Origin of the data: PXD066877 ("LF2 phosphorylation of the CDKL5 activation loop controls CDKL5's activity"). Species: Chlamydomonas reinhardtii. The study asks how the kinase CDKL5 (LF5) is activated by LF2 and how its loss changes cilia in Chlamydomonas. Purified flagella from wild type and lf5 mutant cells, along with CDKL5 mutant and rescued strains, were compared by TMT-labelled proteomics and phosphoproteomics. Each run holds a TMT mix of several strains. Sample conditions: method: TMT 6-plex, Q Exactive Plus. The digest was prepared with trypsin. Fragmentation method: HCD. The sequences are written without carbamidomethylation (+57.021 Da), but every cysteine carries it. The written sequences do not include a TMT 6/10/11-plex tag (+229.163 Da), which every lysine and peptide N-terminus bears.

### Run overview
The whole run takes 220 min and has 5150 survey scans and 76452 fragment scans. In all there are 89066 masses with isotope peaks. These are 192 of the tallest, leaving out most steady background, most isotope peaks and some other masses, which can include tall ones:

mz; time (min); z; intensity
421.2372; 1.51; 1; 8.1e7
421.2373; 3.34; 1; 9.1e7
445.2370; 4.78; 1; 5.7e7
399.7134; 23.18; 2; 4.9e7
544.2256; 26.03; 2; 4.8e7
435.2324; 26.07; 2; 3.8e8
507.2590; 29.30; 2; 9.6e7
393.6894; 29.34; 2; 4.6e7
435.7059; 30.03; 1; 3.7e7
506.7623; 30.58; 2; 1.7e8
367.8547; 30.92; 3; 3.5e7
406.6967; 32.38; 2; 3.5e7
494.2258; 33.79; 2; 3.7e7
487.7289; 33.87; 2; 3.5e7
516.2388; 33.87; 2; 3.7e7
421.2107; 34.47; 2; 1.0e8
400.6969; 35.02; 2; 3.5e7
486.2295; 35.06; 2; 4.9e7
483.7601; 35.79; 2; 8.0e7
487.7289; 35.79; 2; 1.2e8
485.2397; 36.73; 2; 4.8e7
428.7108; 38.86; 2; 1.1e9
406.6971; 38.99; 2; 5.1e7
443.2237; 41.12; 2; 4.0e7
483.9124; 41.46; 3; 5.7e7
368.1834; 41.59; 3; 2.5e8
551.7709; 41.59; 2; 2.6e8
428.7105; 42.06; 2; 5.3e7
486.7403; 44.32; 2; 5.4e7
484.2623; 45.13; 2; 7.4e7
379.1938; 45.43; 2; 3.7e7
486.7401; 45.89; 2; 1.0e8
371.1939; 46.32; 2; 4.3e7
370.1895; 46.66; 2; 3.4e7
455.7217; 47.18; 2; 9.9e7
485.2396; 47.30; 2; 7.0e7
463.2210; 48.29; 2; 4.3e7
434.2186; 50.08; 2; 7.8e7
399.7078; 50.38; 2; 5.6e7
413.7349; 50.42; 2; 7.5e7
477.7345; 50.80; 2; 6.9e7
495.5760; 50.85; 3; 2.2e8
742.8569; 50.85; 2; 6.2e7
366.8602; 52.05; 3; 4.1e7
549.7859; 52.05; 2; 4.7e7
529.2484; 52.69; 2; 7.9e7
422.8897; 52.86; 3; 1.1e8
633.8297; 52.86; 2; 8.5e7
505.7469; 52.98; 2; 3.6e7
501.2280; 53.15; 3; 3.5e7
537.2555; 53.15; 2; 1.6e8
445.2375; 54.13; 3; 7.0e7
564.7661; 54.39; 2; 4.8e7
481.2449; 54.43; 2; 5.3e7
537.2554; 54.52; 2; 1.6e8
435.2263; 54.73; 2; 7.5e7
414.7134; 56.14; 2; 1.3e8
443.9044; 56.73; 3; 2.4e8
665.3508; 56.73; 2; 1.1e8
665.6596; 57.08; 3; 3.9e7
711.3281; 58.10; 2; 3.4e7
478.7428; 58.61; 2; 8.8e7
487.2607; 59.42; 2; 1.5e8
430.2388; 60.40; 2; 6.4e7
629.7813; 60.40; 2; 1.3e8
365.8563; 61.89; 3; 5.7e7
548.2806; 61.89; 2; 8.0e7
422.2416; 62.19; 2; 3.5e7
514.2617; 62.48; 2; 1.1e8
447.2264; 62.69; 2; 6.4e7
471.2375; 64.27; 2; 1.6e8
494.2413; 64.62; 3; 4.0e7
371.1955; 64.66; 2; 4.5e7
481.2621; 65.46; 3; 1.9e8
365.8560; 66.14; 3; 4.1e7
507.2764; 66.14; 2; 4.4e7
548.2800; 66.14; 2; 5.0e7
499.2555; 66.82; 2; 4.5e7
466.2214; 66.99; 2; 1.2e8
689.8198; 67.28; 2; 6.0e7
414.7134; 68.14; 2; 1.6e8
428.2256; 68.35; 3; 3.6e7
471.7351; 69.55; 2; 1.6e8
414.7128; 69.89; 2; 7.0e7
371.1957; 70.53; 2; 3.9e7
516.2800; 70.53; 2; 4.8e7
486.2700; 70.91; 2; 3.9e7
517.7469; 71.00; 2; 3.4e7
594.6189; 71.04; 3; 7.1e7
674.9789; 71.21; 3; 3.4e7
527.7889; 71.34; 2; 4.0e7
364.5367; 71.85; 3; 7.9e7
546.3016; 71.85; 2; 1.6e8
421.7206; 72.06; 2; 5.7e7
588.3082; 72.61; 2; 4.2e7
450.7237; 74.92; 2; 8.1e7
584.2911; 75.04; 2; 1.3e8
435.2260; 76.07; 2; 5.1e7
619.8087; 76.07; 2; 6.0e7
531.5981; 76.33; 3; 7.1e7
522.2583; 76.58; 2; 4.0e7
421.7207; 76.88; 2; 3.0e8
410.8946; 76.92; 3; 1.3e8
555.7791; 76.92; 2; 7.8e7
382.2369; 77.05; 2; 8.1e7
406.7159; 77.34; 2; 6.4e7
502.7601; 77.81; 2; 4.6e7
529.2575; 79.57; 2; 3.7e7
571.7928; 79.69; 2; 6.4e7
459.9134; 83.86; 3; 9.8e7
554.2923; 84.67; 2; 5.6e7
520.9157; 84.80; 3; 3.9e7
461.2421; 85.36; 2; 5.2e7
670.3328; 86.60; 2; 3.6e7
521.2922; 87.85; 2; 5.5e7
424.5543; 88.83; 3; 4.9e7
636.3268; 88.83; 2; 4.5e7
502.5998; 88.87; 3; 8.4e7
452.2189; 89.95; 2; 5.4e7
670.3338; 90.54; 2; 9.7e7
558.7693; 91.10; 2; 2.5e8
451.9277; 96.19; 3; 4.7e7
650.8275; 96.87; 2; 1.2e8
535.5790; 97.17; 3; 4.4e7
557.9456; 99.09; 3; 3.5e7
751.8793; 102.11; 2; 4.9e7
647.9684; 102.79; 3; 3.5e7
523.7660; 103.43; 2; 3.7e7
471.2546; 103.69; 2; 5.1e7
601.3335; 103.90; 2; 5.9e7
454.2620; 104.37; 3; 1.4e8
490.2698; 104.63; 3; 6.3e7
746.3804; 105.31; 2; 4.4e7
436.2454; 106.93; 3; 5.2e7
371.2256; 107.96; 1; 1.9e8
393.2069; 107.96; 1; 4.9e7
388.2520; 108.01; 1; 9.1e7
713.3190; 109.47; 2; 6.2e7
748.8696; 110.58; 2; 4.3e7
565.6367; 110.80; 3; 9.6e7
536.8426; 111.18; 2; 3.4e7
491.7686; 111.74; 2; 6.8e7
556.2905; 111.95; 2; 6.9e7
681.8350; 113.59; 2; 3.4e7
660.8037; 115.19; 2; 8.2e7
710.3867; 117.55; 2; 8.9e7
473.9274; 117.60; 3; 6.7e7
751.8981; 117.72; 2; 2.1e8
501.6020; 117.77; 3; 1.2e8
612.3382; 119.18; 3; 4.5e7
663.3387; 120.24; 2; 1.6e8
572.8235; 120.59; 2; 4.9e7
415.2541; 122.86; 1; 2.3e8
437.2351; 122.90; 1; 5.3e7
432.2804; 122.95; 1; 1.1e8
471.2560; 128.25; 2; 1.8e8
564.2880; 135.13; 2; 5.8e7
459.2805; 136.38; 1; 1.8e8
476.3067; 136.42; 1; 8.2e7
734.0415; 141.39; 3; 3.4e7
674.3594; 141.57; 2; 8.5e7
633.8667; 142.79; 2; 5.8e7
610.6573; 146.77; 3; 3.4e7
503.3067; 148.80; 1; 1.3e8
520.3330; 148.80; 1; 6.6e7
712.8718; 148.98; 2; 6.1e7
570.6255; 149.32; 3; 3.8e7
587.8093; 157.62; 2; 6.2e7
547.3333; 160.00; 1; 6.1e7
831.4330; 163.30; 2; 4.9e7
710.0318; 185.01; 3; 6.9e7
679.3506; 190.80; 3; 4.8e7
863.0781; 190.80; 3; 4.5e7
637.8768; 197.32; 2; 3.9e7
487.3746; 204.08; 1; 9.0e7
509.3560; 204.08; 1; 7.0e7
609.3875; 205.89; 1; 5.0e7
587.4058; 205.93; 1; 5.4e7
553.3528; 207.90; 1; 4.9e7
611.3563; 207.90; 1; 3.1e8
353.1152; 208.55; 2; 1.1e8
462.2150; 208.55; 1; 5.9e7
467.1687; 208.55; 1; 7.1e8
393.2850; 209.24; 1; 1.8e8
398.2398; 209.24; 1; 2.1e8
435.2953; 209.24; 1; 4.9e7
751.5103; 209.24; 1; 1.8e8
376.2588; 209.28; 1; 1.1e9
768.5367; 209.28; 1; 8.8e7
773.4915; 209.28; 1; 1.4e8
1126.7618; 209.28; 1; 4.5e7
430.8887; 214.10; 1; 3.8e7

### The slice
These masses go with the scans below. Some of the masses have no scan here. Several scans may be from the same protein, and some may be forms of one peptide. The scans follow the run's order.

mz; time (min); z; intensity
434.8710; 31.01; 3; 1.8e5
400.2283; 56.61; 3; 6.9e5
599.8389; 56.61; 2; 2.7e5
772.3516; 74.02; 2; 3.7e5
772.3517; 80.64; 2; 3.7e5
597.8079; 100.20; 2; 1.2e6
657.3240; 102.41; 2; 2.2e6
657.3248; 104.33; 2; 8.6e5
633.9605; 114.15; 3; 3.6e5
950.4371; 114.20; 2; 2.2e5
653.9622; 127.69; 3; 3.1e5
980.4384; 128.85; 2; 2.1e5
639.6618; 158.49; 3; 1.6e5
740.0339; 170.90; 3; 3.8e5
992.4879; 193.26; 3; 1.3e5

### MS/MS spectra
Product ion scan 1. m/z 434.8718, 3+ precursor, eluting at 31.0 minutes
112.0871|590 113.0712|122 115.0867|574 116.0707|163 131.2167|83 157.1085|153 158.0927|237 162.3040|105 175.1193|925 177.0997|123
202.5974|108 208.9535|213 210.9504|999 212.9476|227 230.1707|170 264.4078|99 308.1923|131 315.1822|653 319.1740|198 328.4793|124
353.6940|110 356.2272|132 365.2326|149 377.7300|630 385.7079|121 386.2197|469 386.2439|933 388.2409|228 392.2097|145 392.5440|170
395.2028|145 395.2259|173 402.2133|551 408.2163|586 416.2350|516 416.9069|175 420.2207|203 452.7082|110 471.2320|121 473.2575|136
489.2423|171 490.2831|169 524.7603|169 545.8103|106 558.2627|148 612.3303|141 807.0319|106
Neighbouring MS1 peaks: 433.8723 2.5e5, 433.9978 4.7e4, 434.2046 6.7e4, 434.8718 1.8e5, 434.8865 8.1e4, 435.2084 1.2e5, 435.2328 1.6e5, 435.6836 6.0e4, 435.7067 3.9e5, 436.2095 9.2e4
Ion assignments:
175.1193  y(1)
315.1822  b(4)^2+
112.0871  immonium R-NH3
402.2133  precursor-H3PO4^3+
416.2350  b(2)
158.0927  y(1)-NH3
388.2409  a(2)
420.2207  y(4)
319.1740  y(3)
489.2423  y(5)-H3PO4
230.1707  cleaved tag
157.1085  y(1)-H2O
395.2028  y(8)-H3PO4^2+
612.3303  b(4)-NH3
473.2575  b(3)
First choice: GEGRSS(+79.97)TGSR (65%); GEGRS(+79.97)STGSR (20%); GEGRSST(+79.97)GSR (10%)
Source protein: Ion transport domain-containing protein (CHLRE_07g330400v5, A0A2K3DJW6)

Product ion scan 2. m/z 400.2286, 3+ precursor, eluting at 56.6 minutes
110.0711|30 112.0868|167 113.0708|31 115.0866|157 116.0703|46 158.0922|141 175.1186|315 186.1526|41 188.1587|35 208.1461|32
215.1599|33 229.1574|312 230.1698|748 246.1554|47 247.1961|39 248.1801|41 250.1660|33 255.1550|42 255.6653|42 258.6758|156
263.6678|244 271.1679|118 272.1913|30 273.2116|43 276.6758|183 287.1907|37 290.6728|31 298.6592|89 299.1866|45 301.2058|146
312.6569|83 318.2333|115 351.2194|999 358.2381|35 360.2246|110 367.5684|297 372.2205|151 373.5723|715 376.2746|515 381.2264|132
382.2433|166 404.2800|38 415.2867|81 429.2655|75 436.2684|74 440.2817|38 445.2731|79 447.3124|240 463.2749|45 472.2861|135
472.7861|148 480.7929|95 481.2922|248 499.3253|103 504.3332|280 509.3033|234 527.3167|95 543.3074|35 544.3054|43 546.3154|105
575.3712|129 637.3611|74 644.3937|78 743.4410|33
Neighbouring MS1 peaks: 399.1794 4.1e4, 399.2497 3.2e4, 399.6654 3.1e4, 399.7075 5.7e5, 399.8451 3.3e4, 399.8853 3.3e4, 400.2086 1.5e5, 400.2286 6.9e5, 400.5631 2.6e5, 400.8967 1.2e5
Ion assignments:
230.1698  cleaved tag
376.2746  y(1)
229.1574  b(2)^2+
367.5684  precursor-H3PO4^3+
504.3332  y(3)
263.6678  b(3)-H3PO4^2+
447.3124  y(2)
112.0868  immonium R-NH3
301.2058  b(1)
575.3712  y(4)
312.6569  b(3)^2+
644.3937  y(5)-H3PO4
299.1866  b(4)-H3PO4^2+
273.2116  a(1)
440.2817  b(2)-NH3
First choice: ARS(+79.97)AGAK (95%)
Source protein: Ion transport domain-containing protein (CHLRE_07g330400v5, A0A2K3DJW6)

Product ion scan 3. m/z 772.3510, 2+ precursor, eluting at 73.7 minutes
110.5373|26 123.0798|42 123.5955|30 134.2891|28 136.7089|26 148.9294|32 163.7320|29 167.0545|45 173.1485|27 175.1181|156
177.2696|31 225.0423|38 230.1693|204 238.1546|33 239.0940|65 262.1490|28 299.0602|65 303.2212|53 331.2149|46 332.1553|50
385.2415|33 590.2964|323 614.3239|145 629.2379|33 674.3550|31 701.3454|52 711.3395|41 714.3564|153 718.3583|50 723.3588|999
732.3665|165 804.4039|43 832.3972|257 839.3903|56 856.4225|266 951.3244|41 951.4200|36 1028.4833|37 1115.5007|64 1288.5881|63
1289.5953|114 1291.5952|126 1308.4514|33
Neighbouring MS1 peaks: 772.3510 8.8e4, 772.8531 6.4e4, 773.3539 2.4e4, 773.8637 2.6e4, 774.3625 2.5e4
Ion assignments:
723.3588  precursor-H3PO4^2+
590.2964  b(4)
856.4225  y(8)-H3PO4
832.3972  b(6)
230.1693  cleaved tag
175.1181  y(1)
614.3239  y(6)-H3PO4
1115.5007  y(11)-H3PO4
303.2212  a(1)
718.3583  b(5)
332.1553  y(3)-NH3
331.2149  b(1)
804.4039  a(6)
1028.4833  y(10)-H3PO4
262.1490  y(2)
First choice: TSGDQNPS(+79.97)VSSR (75%); TSGDQNPSVS(+79.97)SR (20%)
Source protein: Ion transport domain-containing protein (CHLRE_07g330400v5, A0A2K3DJW6)

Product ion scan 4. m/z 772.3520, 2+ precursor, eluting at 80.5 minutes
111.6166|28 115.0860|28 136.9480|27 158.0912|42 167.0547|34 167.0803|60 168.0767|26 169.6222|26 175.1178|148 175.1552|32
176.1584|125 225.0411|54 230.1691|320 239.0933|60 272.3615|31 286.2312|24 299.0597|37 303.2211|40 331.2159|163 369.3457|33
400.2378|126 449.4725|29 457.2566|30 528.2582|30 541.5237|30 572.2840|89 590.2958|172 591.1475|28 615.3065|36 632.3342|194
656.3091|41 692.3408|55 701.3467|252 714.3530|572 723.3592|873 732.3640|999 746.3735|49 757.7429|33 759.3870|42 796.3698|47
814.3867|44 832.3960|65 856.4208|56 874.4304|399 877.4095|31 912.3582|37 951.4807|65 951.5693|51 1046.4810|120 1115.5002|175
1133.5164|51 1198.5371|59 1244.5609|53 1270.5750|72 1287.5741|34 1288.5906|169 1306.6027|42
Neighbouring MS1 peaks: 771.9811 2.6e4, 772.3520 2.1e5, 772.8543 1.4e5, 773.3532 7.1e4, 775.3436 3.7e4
Ion assignments:
723.3592  precursor-H3PO4^2+
874.4304  y(8)
230.1691  cleaved tag
632.3342  y(6)
1115.5002  y(11)-H3PO4
331.2159  b(1)
175.1178  y(1)
400.2378  b(2)-H3PO4
1046.4810  y(10)
572.2840  b(4)-H3PO4
856.4208  y(8)-H2O
746.3735  y(7)
814.3867  b(6)-H3PO4
158.0912  y(1)-NH3
303.2211  a(1)
912.3582  b(6)
615.3065  y(6)-NH3
457.2566  b(3)-H3PO4
First choice: TS(+79.97)GDQNPSVSSR (98%)
Source protein: Ion transport domain-containing protein (CHLRE_07g330400v5, A0A2K3DJW6)

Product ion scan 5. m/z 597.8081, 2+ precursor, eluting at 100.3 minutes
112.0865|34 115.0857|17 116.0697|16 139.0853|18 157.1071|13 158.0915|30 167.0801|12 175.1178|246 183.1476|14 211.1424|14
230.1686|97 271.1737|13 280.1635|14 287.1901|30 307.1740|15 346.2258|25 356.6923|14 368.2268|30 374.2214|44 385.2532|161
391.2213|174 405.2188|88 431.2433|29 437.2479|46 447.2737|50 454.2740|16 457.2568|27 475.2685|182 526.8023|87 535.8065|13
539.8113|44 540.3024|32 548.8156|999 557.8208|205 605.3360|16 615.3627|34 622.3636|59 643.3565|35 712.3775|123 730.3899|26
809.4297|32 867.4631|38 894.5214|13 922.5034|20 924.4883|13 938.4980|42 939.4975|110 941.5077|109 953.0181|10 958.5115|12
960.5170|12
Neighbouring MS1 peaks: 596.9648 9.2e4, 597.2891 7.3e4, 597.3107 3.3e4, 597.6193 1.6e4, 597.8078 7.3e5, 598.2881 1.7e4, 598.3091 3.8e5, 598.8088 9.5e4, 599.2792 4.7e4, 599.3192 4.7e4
Ion assignments:
548.8156  precursor-H3PO4^2+
175.1178  y(1)
475.2685  b(3)
385.2532  y(3)
712.3775  b(6)-H3PO4
230.1686  cleaved tag
622.3636  y(6)-H3PO4
447.2737  a(3)
374.2214  b(2)
643.3565  b(5)
615.3627  a(5)
112.0865  immonium R-NH3
809.4297  b(7)-H3PO4
368.2268  y(3)-NH3
287.1901  b(1)
158.0915  y(1)-NH3
457.2568  b(3)-H2O
346.2258  a(2)
454.2740  y(4)-H3PO4
211.1424  internal PL
183.1476  internal PL-CO
157.1071  y(1)-H2O
271.1737  y(2)-NH3
First choice: GSTPAS(+79.97)PLR (95%)
Source protein: Uncharacterized protein (CHLRE_01g018750v5, A0A2K3E5X0)

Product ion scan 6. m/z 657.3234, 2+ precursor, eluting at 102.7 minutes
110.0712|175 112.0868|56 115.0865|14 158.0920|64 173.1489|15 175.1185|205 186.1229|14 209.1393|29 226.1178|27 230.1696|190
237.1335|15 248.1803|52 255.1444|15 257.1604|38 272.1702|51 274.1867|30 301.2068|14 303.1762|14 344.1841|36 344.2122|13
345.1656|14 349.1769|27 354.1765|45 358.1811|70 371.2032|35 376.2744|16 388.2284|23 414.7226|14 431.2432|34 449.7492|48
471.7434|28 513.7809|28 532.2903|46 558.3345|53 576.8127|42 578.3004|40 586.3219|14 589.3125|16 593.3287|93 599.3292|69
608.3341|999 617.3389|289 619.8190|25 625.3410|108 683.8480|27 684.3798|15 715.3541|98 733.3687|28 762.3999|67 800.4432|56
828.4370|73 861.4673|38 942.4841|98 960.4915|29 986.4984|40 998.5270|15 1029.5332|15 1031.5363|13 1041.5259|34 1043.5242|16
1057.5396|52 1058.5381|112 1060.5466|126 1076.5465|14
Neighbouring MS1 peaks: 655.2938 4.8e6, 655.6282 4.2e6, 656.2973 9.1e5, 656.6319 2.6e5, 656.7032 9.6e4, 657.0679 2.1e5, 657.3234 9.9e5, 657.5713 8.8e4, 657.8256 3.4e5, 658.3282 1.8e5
Ion assignments:
608.3341  precursor-H3PO4^2+
175.1185  y(1)
230.1696  cleaved tag
715.3541  b(7)-H3PO4
942.4841  b(9)-H3PO4
828.4370  b(8)-H3PO4
158.0920  y(1)-NH3
112.0868  immonium R-NH3
558.3345  y(5)
532.2903  b(4)
257.1604  y(2)-NH3
371.2032  y(3)-NH3
431.2432  b(3)
274.1867  y(2)
388.2284  y(3)
589.3125  b(5)
684.3798  y(7)-H3PO4
344.2122  b(2)
First choice: GGSTGS(+79.97)GLNVR (99%)
Source protein: Ion transport domain-containing protein (CHLRE_07g330400v5, A0A2K3DJW6)

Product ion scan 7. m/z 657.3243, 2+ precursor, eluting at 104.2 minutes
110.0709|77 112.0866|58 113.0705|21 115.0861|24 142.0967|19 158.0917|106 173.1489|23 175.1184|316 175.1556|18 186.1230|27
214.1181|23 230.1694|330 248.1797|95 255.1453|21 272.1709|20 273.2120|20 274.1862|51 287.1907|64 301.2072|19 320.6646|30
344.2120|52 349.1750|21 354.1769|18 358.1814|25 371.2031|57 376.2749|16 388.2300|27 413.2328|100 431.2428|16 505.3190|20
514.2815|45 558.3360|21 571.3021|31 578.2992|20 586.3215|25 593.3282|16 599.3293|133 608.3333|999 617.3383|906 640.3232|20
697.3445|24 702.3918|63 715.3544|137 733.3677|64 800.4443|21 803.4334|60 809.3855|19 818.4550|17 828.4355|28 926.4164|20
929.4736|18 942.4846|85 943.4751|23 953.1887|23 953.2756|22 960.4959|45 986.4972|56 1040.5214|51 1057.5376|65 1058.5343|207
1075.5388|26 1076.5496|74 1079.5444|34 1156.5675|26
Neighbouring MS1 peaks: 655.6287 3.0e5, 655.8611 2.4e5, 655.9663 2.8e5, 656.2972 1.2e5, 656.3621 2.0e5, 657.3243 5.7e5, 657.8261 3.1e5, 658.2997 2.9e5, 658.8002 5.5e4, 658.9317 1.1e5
Same precursor as scan 6, but 2 min later. A modification may sit on another residue here, which would move the fragments between the two sites. Shared peaks include that scan's b(2), y(1), y(2), y(3) and y(5).
Ion assignments:
608.3333  precursor-H3PO4^2+
230.1694  cleaved tag
175.1184  y(1)
715.3544  b(7)-H3PO4
158.0917  y(1)-NH3
413.2328  b(3)-H3PO4
942.4846  b(9)-H3PO4
287.1907  b(1)
702.3918  y(7)
803.4334  y(8)
112.0866  immonium R-NH3
371.2031  y(3)-NH3
344.2120  b(2)
274.1862  y(2)
514.2815  b(4)-H3PO4
571.3021  b(5)-H3PO4
828.4355  b(8)-H3PO4
186.1230  internal NV-CO
388.2300  y(3)
214.1181  internal NV
558.3360  y(5)
926.4164  b(8)
929.4736  y(10)-H3PO4
First choice: GGS(+79.97)TGSGLNVR (90%); GGST(+79.97)GSGLNVR (10%)
Source protein: Ion transport domain-containing protein (CHLRE_07g330400v5, A0A2K3DJW6)

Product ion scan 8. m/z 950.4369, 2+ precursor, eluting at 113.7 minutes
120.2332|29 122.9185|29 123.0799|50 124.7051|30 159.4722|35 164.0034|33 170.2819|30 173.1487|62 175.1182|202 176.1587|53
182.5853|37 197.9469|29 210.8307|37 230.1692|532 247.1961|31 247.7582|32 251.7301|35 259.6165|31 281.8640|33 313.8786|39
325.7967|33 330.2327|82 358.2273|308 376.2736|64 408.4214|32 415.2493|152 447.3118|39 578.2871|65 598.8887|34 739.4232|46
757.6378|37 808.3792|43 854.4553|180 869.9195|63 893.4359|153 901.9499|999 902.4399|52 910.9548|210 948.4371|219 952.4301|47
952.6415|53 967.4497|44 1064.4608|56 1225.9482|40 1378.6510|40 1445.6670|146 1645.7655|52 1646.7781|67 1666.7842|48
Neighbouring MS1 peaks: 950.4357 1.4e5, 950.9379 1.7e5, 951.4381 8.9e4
Ion assignments:
230.1692  cleaved tag
358.2273  b(1)
948.4371  y(10)-H3PO4
175.1182  y(1)
854.4553  b(6)
415.2493  b(2)
330.2327  a(1)
578.2871  y(6)
739.4232  b(5)
808.3792  y(8)
First choice: QGPNLDAS(+79.97)TEGTSSAR (85%)
Source protein: Ion transport domain-containing protein (CHLRE_07g330400v5, A0A2K3DJW6)

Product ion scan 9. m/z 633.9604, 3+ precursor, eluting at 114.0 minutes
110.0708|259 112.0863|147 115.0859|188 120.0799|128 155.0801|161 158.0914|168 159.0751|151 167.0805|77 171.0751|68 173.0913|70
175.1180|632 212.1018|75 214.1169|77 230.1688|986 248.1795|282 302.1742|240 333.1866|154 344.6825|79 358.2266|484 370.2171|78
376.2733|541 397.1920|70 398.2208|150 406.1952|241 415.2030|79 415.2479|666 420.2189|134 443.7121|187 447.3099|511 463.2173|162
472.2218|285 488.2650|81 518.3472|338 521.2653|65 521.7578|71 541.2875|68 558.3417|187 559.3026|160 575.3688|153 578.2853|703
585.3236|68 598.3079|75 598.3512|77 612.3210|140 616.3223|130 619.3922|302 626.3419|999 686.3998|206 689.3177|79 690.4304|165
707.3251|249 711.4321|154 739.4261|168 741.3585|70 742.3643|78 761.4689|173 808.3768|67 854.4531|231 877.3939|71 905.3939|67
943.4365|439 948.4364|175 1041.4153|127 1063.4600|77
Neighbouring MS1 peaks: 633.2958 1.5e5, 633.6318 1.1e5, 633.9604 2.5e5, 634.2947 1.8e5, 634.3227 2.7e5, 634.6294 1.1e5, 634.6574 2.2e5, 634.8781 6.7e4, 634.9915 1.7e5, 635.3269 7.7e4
Same neutral mass as scan 8, at another charge and at about the same time. Recurring here: that scan's b(1), b(2), b(5), b(6), y(1), y(6) and y(8).
Ion assignments:
626.3419  b(4)
230.1688  cleaved tag
578.2853  y(6)
415.2479  b(2)
175.1180  y(1)
358.2266  b(1)
707.3251  y(7)
854.4531  b(6)
948.4364  y(10)-H3PO4
158.0914  y(1)-NH3
739.4261  b(5)
711.4321  a(5)
333.1866  y(3)
398.2208  b(2)-NH3
112.0863  immonium R-NH3
420.2189  y(4)
689.3177  y(7)-H2O
1063.4600  y(11)-H3PO4
598.3512  a(4)
877.3939  y(9)-H3PO4
808.3768  y(8)
521.2653  y(5)
First choice: QGPNLDAS(+79.97)TEGTSSAR (90%); QGPNLDAST(+79.97)EGTSSAR (5%)
Source protein: Ion transport domain-containing protein (CHLRE_07g330400v5, A0A2K3DJW6)

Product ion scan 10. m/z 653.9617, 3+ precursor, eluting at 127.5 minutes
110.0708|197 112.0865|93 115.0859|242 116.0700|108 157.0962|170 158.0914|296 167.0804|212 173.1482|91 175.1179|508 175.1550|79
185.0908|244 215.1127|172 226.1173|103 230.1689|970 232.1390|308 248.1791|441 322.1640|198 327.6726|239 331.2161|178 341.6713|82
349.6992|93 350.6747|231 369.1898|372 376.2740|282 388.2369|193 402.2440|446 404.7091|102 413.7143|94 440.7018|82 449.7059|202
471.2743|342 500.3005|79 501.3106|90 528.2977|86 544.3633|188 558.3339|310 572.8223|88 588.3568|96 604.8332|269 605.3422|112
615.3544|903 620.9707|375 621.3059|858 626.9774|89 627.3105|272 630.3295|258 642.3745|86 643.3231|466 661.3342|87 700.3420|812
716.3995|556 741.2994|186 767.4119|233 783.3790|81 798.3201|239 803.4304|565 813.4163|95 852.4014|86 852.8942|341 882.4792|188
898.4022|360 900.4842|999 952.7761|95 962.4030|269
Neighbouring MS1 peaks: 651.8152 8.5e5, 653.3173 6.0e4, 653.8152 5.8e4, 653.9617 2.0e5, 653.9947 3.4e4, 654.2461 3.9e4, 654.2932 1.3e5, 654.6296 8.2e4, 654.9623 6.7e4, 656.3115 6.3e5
Ion assignments:
900.4842  y(10)
230.1689  cleaved tag
615.3544  y(7)
700.3420  b(6)-H3PO4
803.4304  y(9)
716.3995  y(8)
175.1179  y(1)
643.3231  b(5)-H3PO4
402.2440  y(4)
471.2743  b(3)-H3PO4
558.3339  y(6)
232.1390  y(2)
158.0914  y(1)-NH3
962.4030  b(8)-H3PO4
185.0908  internal PS
798.3201  b(6)
167.0804  internal PS-H2O
388.2369  b(2)
882.4792  y(10)-H2O
741.2994  b(5)
331.2161  b(1)
215.1127  y(2)-NH3
157.0962  internal GV
349.6992  y(8)-H2O^2+
112.0865  immonium R-NH3
501.3106  y(5)
528.2977  b(4)-H3PO4
First choice: TGT(+79.97)GDGM(+15.99)DPSTGGVGIGR (99%)
Source protein: Ion transport domain-containing protein (CHLRE_07g330400v5, A0A2K3DJW6)

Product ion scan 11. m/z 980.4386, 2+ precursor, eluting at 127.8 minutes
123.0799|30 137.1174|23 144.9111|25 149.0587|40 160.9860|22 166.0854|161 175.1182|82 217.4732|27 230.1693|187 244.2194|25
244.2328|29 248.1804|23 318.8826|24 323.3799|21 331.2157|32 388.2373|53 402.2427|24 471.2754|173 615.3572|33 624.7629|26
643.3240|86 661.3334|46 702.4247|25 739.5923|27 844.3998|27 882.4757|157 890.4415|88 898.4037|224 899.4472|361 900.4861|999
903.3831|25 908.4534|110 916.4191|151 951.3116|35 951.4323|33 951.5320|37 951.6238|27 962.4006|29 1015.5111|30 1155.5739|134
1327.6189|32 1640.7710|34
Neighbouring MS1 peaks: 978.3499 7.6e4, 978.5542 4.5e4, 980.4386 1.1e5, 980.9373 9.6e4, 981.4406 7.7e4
The same neutral mass as scan 10, in a different charge state and at about the same time. Recurring here: scan 10's b(1), b(2), y(1), y(4), y(7) and y(10).
Ion assignments:
900.4861  y(10)
230.1693  cleaved tag
471.2754  b(3)-H3PO4
882.4757  y(10)-H2O
1155.5739  y(13)-CH4SO
643.3240  b(5)-H3PO4
175.1182  y(1)
388.2373  b(2)
615.3572  y(7)
1327.6189  y(15)-CH4SO
331.2157  b(1)
1015.5111  y(11)
962.4006  b(8)-H3PO4
402.2427  y(4)
First choice: TGT(+79.97)GDGM(+15.99)DPSTGGVGIGR (99%)
Source protein: Ion transport domain-containing protein (CHLRE_07g330400v5, A0A2K3DJW6)

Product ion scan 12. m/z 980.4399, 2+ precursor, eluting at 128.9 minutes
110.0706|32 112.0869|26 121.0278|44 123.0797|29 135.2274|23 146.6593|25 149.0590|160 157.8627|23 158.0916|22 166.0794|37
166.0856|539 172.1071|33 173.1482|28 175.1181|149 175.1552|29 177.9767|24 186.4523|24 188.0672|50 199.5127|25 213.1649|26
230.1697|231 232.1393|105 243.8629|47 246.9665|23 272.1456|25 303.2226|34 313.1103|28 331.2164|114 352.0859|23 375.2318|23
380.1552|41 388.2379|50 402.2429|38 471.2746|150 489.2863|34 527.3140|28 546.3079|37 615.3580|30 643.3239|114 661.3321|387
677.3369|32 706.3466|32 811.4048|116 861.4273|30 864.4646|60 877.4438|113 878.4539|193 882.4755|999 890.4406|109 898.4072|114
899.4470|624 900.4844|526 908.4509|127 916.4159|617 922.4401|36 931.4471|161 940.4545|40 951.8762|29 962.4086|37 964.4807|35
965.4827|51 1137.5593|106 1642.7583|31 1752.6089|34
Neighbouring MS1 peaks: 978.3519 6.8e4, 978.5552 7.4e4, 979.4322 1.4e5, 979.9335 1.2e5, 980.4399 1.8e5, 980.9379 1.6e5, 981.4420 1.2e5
The same neutral mass as scan 10, in a different charge state. A modification may sit on another residue here, which would move the fragments between the two sites. Shared peaks include that scan's b(1), b(2), y(1), y(2), y(4) and y(7).
Ion assignments:
882.4755  y(10)-H3PO4
916.4159  b(8)-CH4SO
661.3321  b(5)
230.1697  cleaved tag
931.4471  precursor-H3PO4^2+
471.2746  b(3)-H2O
175.1181  y(1)
331.2164  b(1)
643.3239  b(5)-H2O
232.1393  y(2)
388.2379  b(2)
402.2429  y(4)
962.4086  b(8)-H2O
546.3079  b(4)
489.2863  b(3)
303.2226  a(1)
615.3580  y(7)
112.0869  immonium R-NH3
158.0916  y(1)-NH3
First choice: TGTGDGM(+15.99)DPS(+79.97)TGGVGIGR (70%); TGTGDGM(+15.99)DPST(+79.97)GGVGIGR (30%)
Source protein: Ion transport domain-containing protein (CHLRE_07g330400v5, A0A2K3DJW6)

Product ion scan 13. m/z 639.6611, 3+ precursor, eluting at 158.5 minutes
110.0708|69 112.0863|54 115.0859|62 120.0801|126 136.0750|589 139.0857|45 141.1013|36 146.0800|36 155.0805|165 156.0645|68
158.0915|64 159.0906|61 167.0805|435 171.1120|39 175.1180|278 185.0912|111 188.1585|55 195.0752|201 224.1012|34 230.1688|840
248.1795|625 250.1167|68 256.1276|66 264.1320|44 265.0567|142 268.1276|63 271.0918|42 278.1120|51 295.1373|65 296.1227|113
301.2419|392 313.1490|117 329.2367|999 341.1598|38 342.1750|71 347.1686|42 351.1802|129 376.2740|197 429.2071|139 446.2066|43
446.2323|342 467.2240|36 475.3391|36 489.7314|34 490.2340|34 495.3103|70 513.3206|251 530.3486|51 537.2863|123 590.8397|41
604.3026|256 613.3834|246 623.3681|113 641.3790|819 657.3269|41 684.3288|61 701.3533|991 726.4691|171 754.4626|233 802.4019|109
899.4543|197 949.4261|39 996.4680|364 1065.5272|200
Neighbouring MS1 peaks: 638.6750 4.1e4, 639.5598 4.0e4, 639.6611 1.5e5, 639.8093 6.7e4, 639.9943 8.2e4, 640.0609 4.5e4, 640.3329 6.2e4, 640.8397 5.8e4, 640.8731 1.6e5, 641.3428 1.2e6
Ion assignments:
329.2367  b(1)
701.3533  y(7)
230.1688  cleaved tag
641.3790  b(4)
167.0805  internal PS-H2O
301.2419  a(1)
446.2323  y(4)
175.1180  y(1)
604.3026  y(6)
513.3206  b(3)
613.3834  a(4)
754.4626  b(5)
1065.5272  y(11)-H3PO4
899.4543  y(9)
726.4691  a(5)
155.0805  internal PG
265.0567  internal PS(+79.97)
429.2071  y(4)-NH3
351.1802  y(7)^2+
313.1490  internal PSQ
623.3681  b(4)-H2O
185.0912  internal PS
802.4019  y(8)
342.1750  y(7)-H2O^2+
495.3103  b(3)-H2O
256.1276  internal TPG
295.1373  internal PSQ-H2O
158.0915  y(1)-NH3
684.3288  y(7)-NH3
112.0863  immonium R-NH3
First choice: VPSQLPS(+79.97)PTPGTPSSR (99%)
Source protein: Uncharacterized protein (CHLRE_01g018750v5, A0A2K3E5X0)

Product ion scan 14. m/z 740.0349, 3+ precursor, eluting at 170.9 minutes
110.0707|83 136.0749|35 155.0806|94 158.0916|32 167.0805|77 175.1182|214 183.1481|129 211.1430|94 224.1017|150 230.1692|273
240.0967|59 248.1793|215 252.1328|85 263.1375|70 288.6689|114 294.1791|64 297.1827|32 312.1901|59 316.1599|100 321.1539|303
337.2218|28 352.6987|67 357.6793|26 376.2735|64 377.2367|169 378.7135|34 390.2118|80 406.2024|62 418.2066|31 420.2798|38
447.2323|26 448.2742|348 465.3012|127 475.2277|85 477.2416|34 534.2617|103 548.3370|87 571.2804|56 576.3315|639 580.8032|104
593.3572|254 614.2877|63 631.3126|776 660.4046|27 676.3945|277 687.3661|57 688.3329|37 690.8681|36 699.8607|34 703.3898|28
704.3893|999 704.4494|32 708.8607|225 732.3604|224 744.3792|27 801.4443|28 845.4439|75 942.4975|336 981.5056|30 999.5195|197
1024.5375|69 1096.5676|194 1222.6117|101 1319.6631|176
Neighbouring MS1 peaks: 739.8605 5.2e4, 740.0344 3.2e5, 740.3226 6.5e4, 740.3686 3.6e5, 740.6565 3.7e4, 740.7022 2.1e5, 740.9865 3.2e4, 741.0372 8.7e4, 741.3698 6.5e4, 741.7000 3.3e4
Ion assignments:
704.3893  b(4)
631.3126  y(7)
576.3315  b(3)
448.2742  b(2)
942.4975  y(10)
676.3945  a(4)
230.1692  cleaved tag
708.8607  y(16)-H3PO4^2+
732.3604  y(8)
175.1182  y(1)
999.5195  y(11)
1096.5676  y(12)
1319.6631  y(15)-H3PO4
377.2367  b(1)
183.1481  internal PL-CO
534.2617  y(6)
1222.6117  y(14)-H3PO4
316.1599  y(7)^2+
155.0806  internal PG
211.1430  internal PL
548.3370  a(3)
252.1328  internal PPG
845.4439  y(9)
1024.5375  b(8)-H3PO4
294.1791  internal PLT-H2O
614.2877  y(7)-NH3
406.2024  y(4)
312.1901  internal PLT
687.3661  b(4)-NH3
420.2798  a(2)
477.2416  y(5)
158.0916  y(1)-NH3
981.5056  y(11)-H2O
801.4443  b(5)
357.6793  y(8)-H2O^2+
First choice: FAQQPPGS(+79.97)PGPLTPGAGSSR (99%)
Source protein: Uncharacterized protein (CHLRE_01g018750v5, A0A2K3E5X0)

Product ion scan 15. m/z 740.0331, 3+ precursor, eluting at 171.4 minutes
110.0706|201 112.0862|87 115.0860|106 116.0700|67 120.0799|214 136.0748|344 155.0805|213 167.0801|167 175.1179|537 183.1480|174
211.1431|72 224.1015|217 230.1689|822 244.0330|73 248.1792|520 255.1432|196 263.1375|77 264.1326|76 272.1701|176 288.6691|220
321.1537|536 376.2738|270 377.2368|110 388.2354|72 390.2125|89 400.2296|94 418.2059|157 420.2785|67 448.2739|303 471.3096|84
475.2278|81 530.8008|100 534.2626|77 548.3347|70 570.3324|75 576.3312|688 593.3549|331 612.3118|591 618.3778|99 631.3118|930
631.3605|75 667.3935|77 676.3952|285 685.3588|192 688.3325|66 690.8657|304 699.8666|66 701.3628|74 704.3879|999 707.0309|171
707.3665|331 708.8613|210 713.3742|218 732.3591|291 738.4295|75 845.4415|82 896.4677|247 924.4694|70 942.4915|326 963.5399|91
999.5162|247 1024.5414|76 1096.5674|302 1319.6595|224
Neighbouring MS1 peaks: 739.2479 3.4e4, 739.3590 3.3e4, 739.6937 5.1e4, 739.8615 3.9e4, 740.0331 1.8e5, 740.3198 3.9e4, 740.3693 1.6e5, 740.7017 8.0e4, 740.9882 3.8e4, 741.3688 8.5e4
Same precursor as scan 14. Recurring here: that scan's y(1), y(6), y(7), y(8), y(9), y(10), y(11) and y(12).
Ion assignments:
704.3879  b(4)
631.3118  y(7)
230.1689  cleaved tag
576.3312  b(3)
175.1179  y(1)
707.3665  precursor-H3PO4^3+
942.4915  y(10)
448.2739  b(2)
1096.5674  y(12)
732.3591  y(8)
676.3952  a(4)
999.5162  y(11)
1319.6595  y(15)-H3PO4
120.0799  immonium F
155.0805  internal PG
708.8613  y(16)-H3PO4^2+
183.1480  internal PL-CO
377.2368  b(1)
112.0862  immonium R-NH3
845.4415  y(9)
534.2626  y(6)
1024.5414  b(8)-H3PO4
211.1431  internal PL
548.3347  a(3)
420.2785  a(2)
First choice: FAQQPPGS(+79.97)PGPLTPGAGSSR (99%)
Source protein: Uncharacterized protein (CHLRE_01g018750v5, A0A2K3E5X0)

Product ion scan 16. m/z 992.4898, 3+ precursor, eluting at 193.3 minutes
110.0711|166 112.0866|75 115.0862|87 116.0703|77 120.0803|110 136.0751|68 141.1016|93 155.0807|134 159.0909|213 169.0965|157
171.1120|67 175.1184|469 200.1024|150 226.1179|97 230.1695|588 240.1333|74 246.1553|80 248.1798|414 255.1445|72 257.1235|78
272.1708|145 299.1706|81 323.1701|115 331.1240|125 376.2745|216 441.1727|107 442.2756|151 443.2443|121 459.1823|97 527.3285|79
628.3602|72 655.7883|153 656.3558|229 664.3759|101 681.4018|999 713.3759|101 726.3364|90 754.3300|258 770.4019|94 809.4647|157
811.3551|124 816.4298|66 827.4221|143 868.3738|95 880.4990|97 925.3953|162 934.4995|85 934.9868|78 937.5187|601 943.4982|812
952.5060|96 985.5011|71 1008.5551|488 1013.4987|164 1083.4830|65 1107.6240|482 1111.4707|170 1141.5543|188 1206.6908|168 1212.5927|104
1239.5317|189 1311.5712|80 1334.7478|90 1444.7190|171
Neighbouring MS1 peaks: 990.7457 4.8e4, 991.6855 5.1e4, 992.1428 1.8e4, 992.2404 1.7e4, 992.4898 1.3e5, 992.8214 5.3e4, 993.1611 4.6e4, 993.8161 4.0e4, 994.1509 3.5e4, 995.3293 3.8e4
Ion assignments:
681.4018  y(7)
937.5187  y(10)
230.1695  cleaved tag
1008.5551  y(11)
1107.6240  y(12)
175.1184  y(1)
754.3300  b(6)
656.3558  b(6)-H3PO4
159.0909  immonium W
1239.5317  b(11)
1141.5543  b(11)-H3PO4
1111.4707  b(10)
1206.6908  y(13)
1013.4987  b(10)-H3PO4
925.3953  b(9)
169.0965  internal PA
809.4647  y(8)
200.1024  internal QA
827.4221  b(9)-H3PO4
155.0807  internal PG
331.1240  internal AGSD
811.3551  b(7)
443.2443  b(3)-H3PO4
323.1701  internal PGPA
1212.5927  b(12)-H3PO4
664.3759  y(7)-NH3
713.3759  b(7)-H3PO4
226.1179  internal QP
880.4990  y(9)
868.3738  b(8)
770.4019  b(8)-H3PO4
141.1016  internal PA-CO
1334.7478  y(15)
726.3364  a(6)
299.1706  internal AGAV
246.1553  y(2)
527.3285  y(5)
257.1235  internal QAG
112.0866  immonium R-NH3
171.1120  internal AV
1083.4830  a(10)
First choice: SGS(+79.97)GGVGGGWQAGSDAGAVVAGAQPGPALAR as its M+1 isotope (65%); S(+79.97)GSGGVGGGWQAGSDAGAVVAGAQPGPALAR as its M+1 isotope (30%)
Source protein: Ion transport domain-containing protein (CHLRE_07g330400v5, A0A2K3DJW6)

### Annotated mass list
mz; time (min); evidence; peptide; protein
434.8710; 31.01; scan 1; GEGRSS(+79.97)TGSR (site uncertain); Ion transport domain-containing protein (A0A2K3DJW6)
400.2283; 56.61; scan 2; ARS(+79.97)AGAK; Ion transport domain-containing protein (A0A2K3DJW6)
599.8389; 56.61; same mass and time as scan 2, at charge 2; ARS(+79.97)AGAK; Ion transport domain-containing protein (A0A2K3DJW6)
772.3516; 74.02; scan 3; TSGDQNPS(+79.97)VSSR (site uncertain); Ion transport domain-containing protein (A0A2K3DJW6)
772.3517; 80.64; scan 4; TS(+79.97)GDQNPSVSSR; Ion transport domain-containing protein (A0A2K3DJW6)
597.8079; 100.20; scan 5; GSTPAS(+79.97)PLR; Uncharacterized protein (A0A2K3E5X0)
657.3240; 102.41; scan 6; GGSTGS(+79.97)GLNVR; Ion transport domain-containing protein (A0A2K3DJW6)
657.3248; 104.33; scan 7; GGS(+79.97)TGSGLNVR (site uncertain); Ion transport domain-containing protein (A0A2K3DJW6)
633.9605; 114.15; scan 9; QGPNLDAS(+79.97)TEGTSSAR (site uncertain); Ion transport domain-containing protein (A0A2K3DJW6)
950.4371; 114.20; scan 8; QGPNLDAS(+79.97)TEGTSSAR; Ion transport domain-containing protein (A0A2K3DJW6)
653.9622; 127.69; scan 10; TGT(+79.97)GDGM(+15.99)DPSTGGVGIGR; Ion transport domain-containing protein (A0A2K3DJW6)
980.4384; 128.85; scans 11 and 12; TGT(+79.97)GDGM(+15.99)DPSTGGVGIGR; Ion transport domain-containing protein (A0A2K3DJW6)
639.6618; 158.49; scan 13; VPSQLPS(+79.97)PTPGTPSSR; Uncharacterized protein (A0A2K3E5X0)
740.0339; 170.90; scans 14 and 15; FAQQPPGS(+79.97)PGPLTPGAGSSR; Uncharacterized protein (A0A2K3E5X0)
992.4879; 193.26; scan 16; SGS(+79.97)GGVGGGWQAGSDAGAVVAGAQPGPALAR as its M+1 isotope (site uncertain); Ion transport domain-containing protein (A0A2K3DJW6)

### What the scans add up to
- Scans 1, 2, 3, 4, 6, 7, 8, 9, 10, 11, 12 and 16: 7 peptides of Ion transport domain-containing protein (CHLRE_07g330400v5, A0A2K3DJW6). These scans cover residues 4-30, 613-624, 637-654, 885-891, 950-959 and 1087-1117 of its 1140 residues.
- Scans 5, 13, 14 and 15: 3 peptides of Uncharacterized protein (CHLRE_01g018750v5, A0A2K3E5X0). These scans cover residues 209-228, 685-693 and 721-736 of its 1841 residues.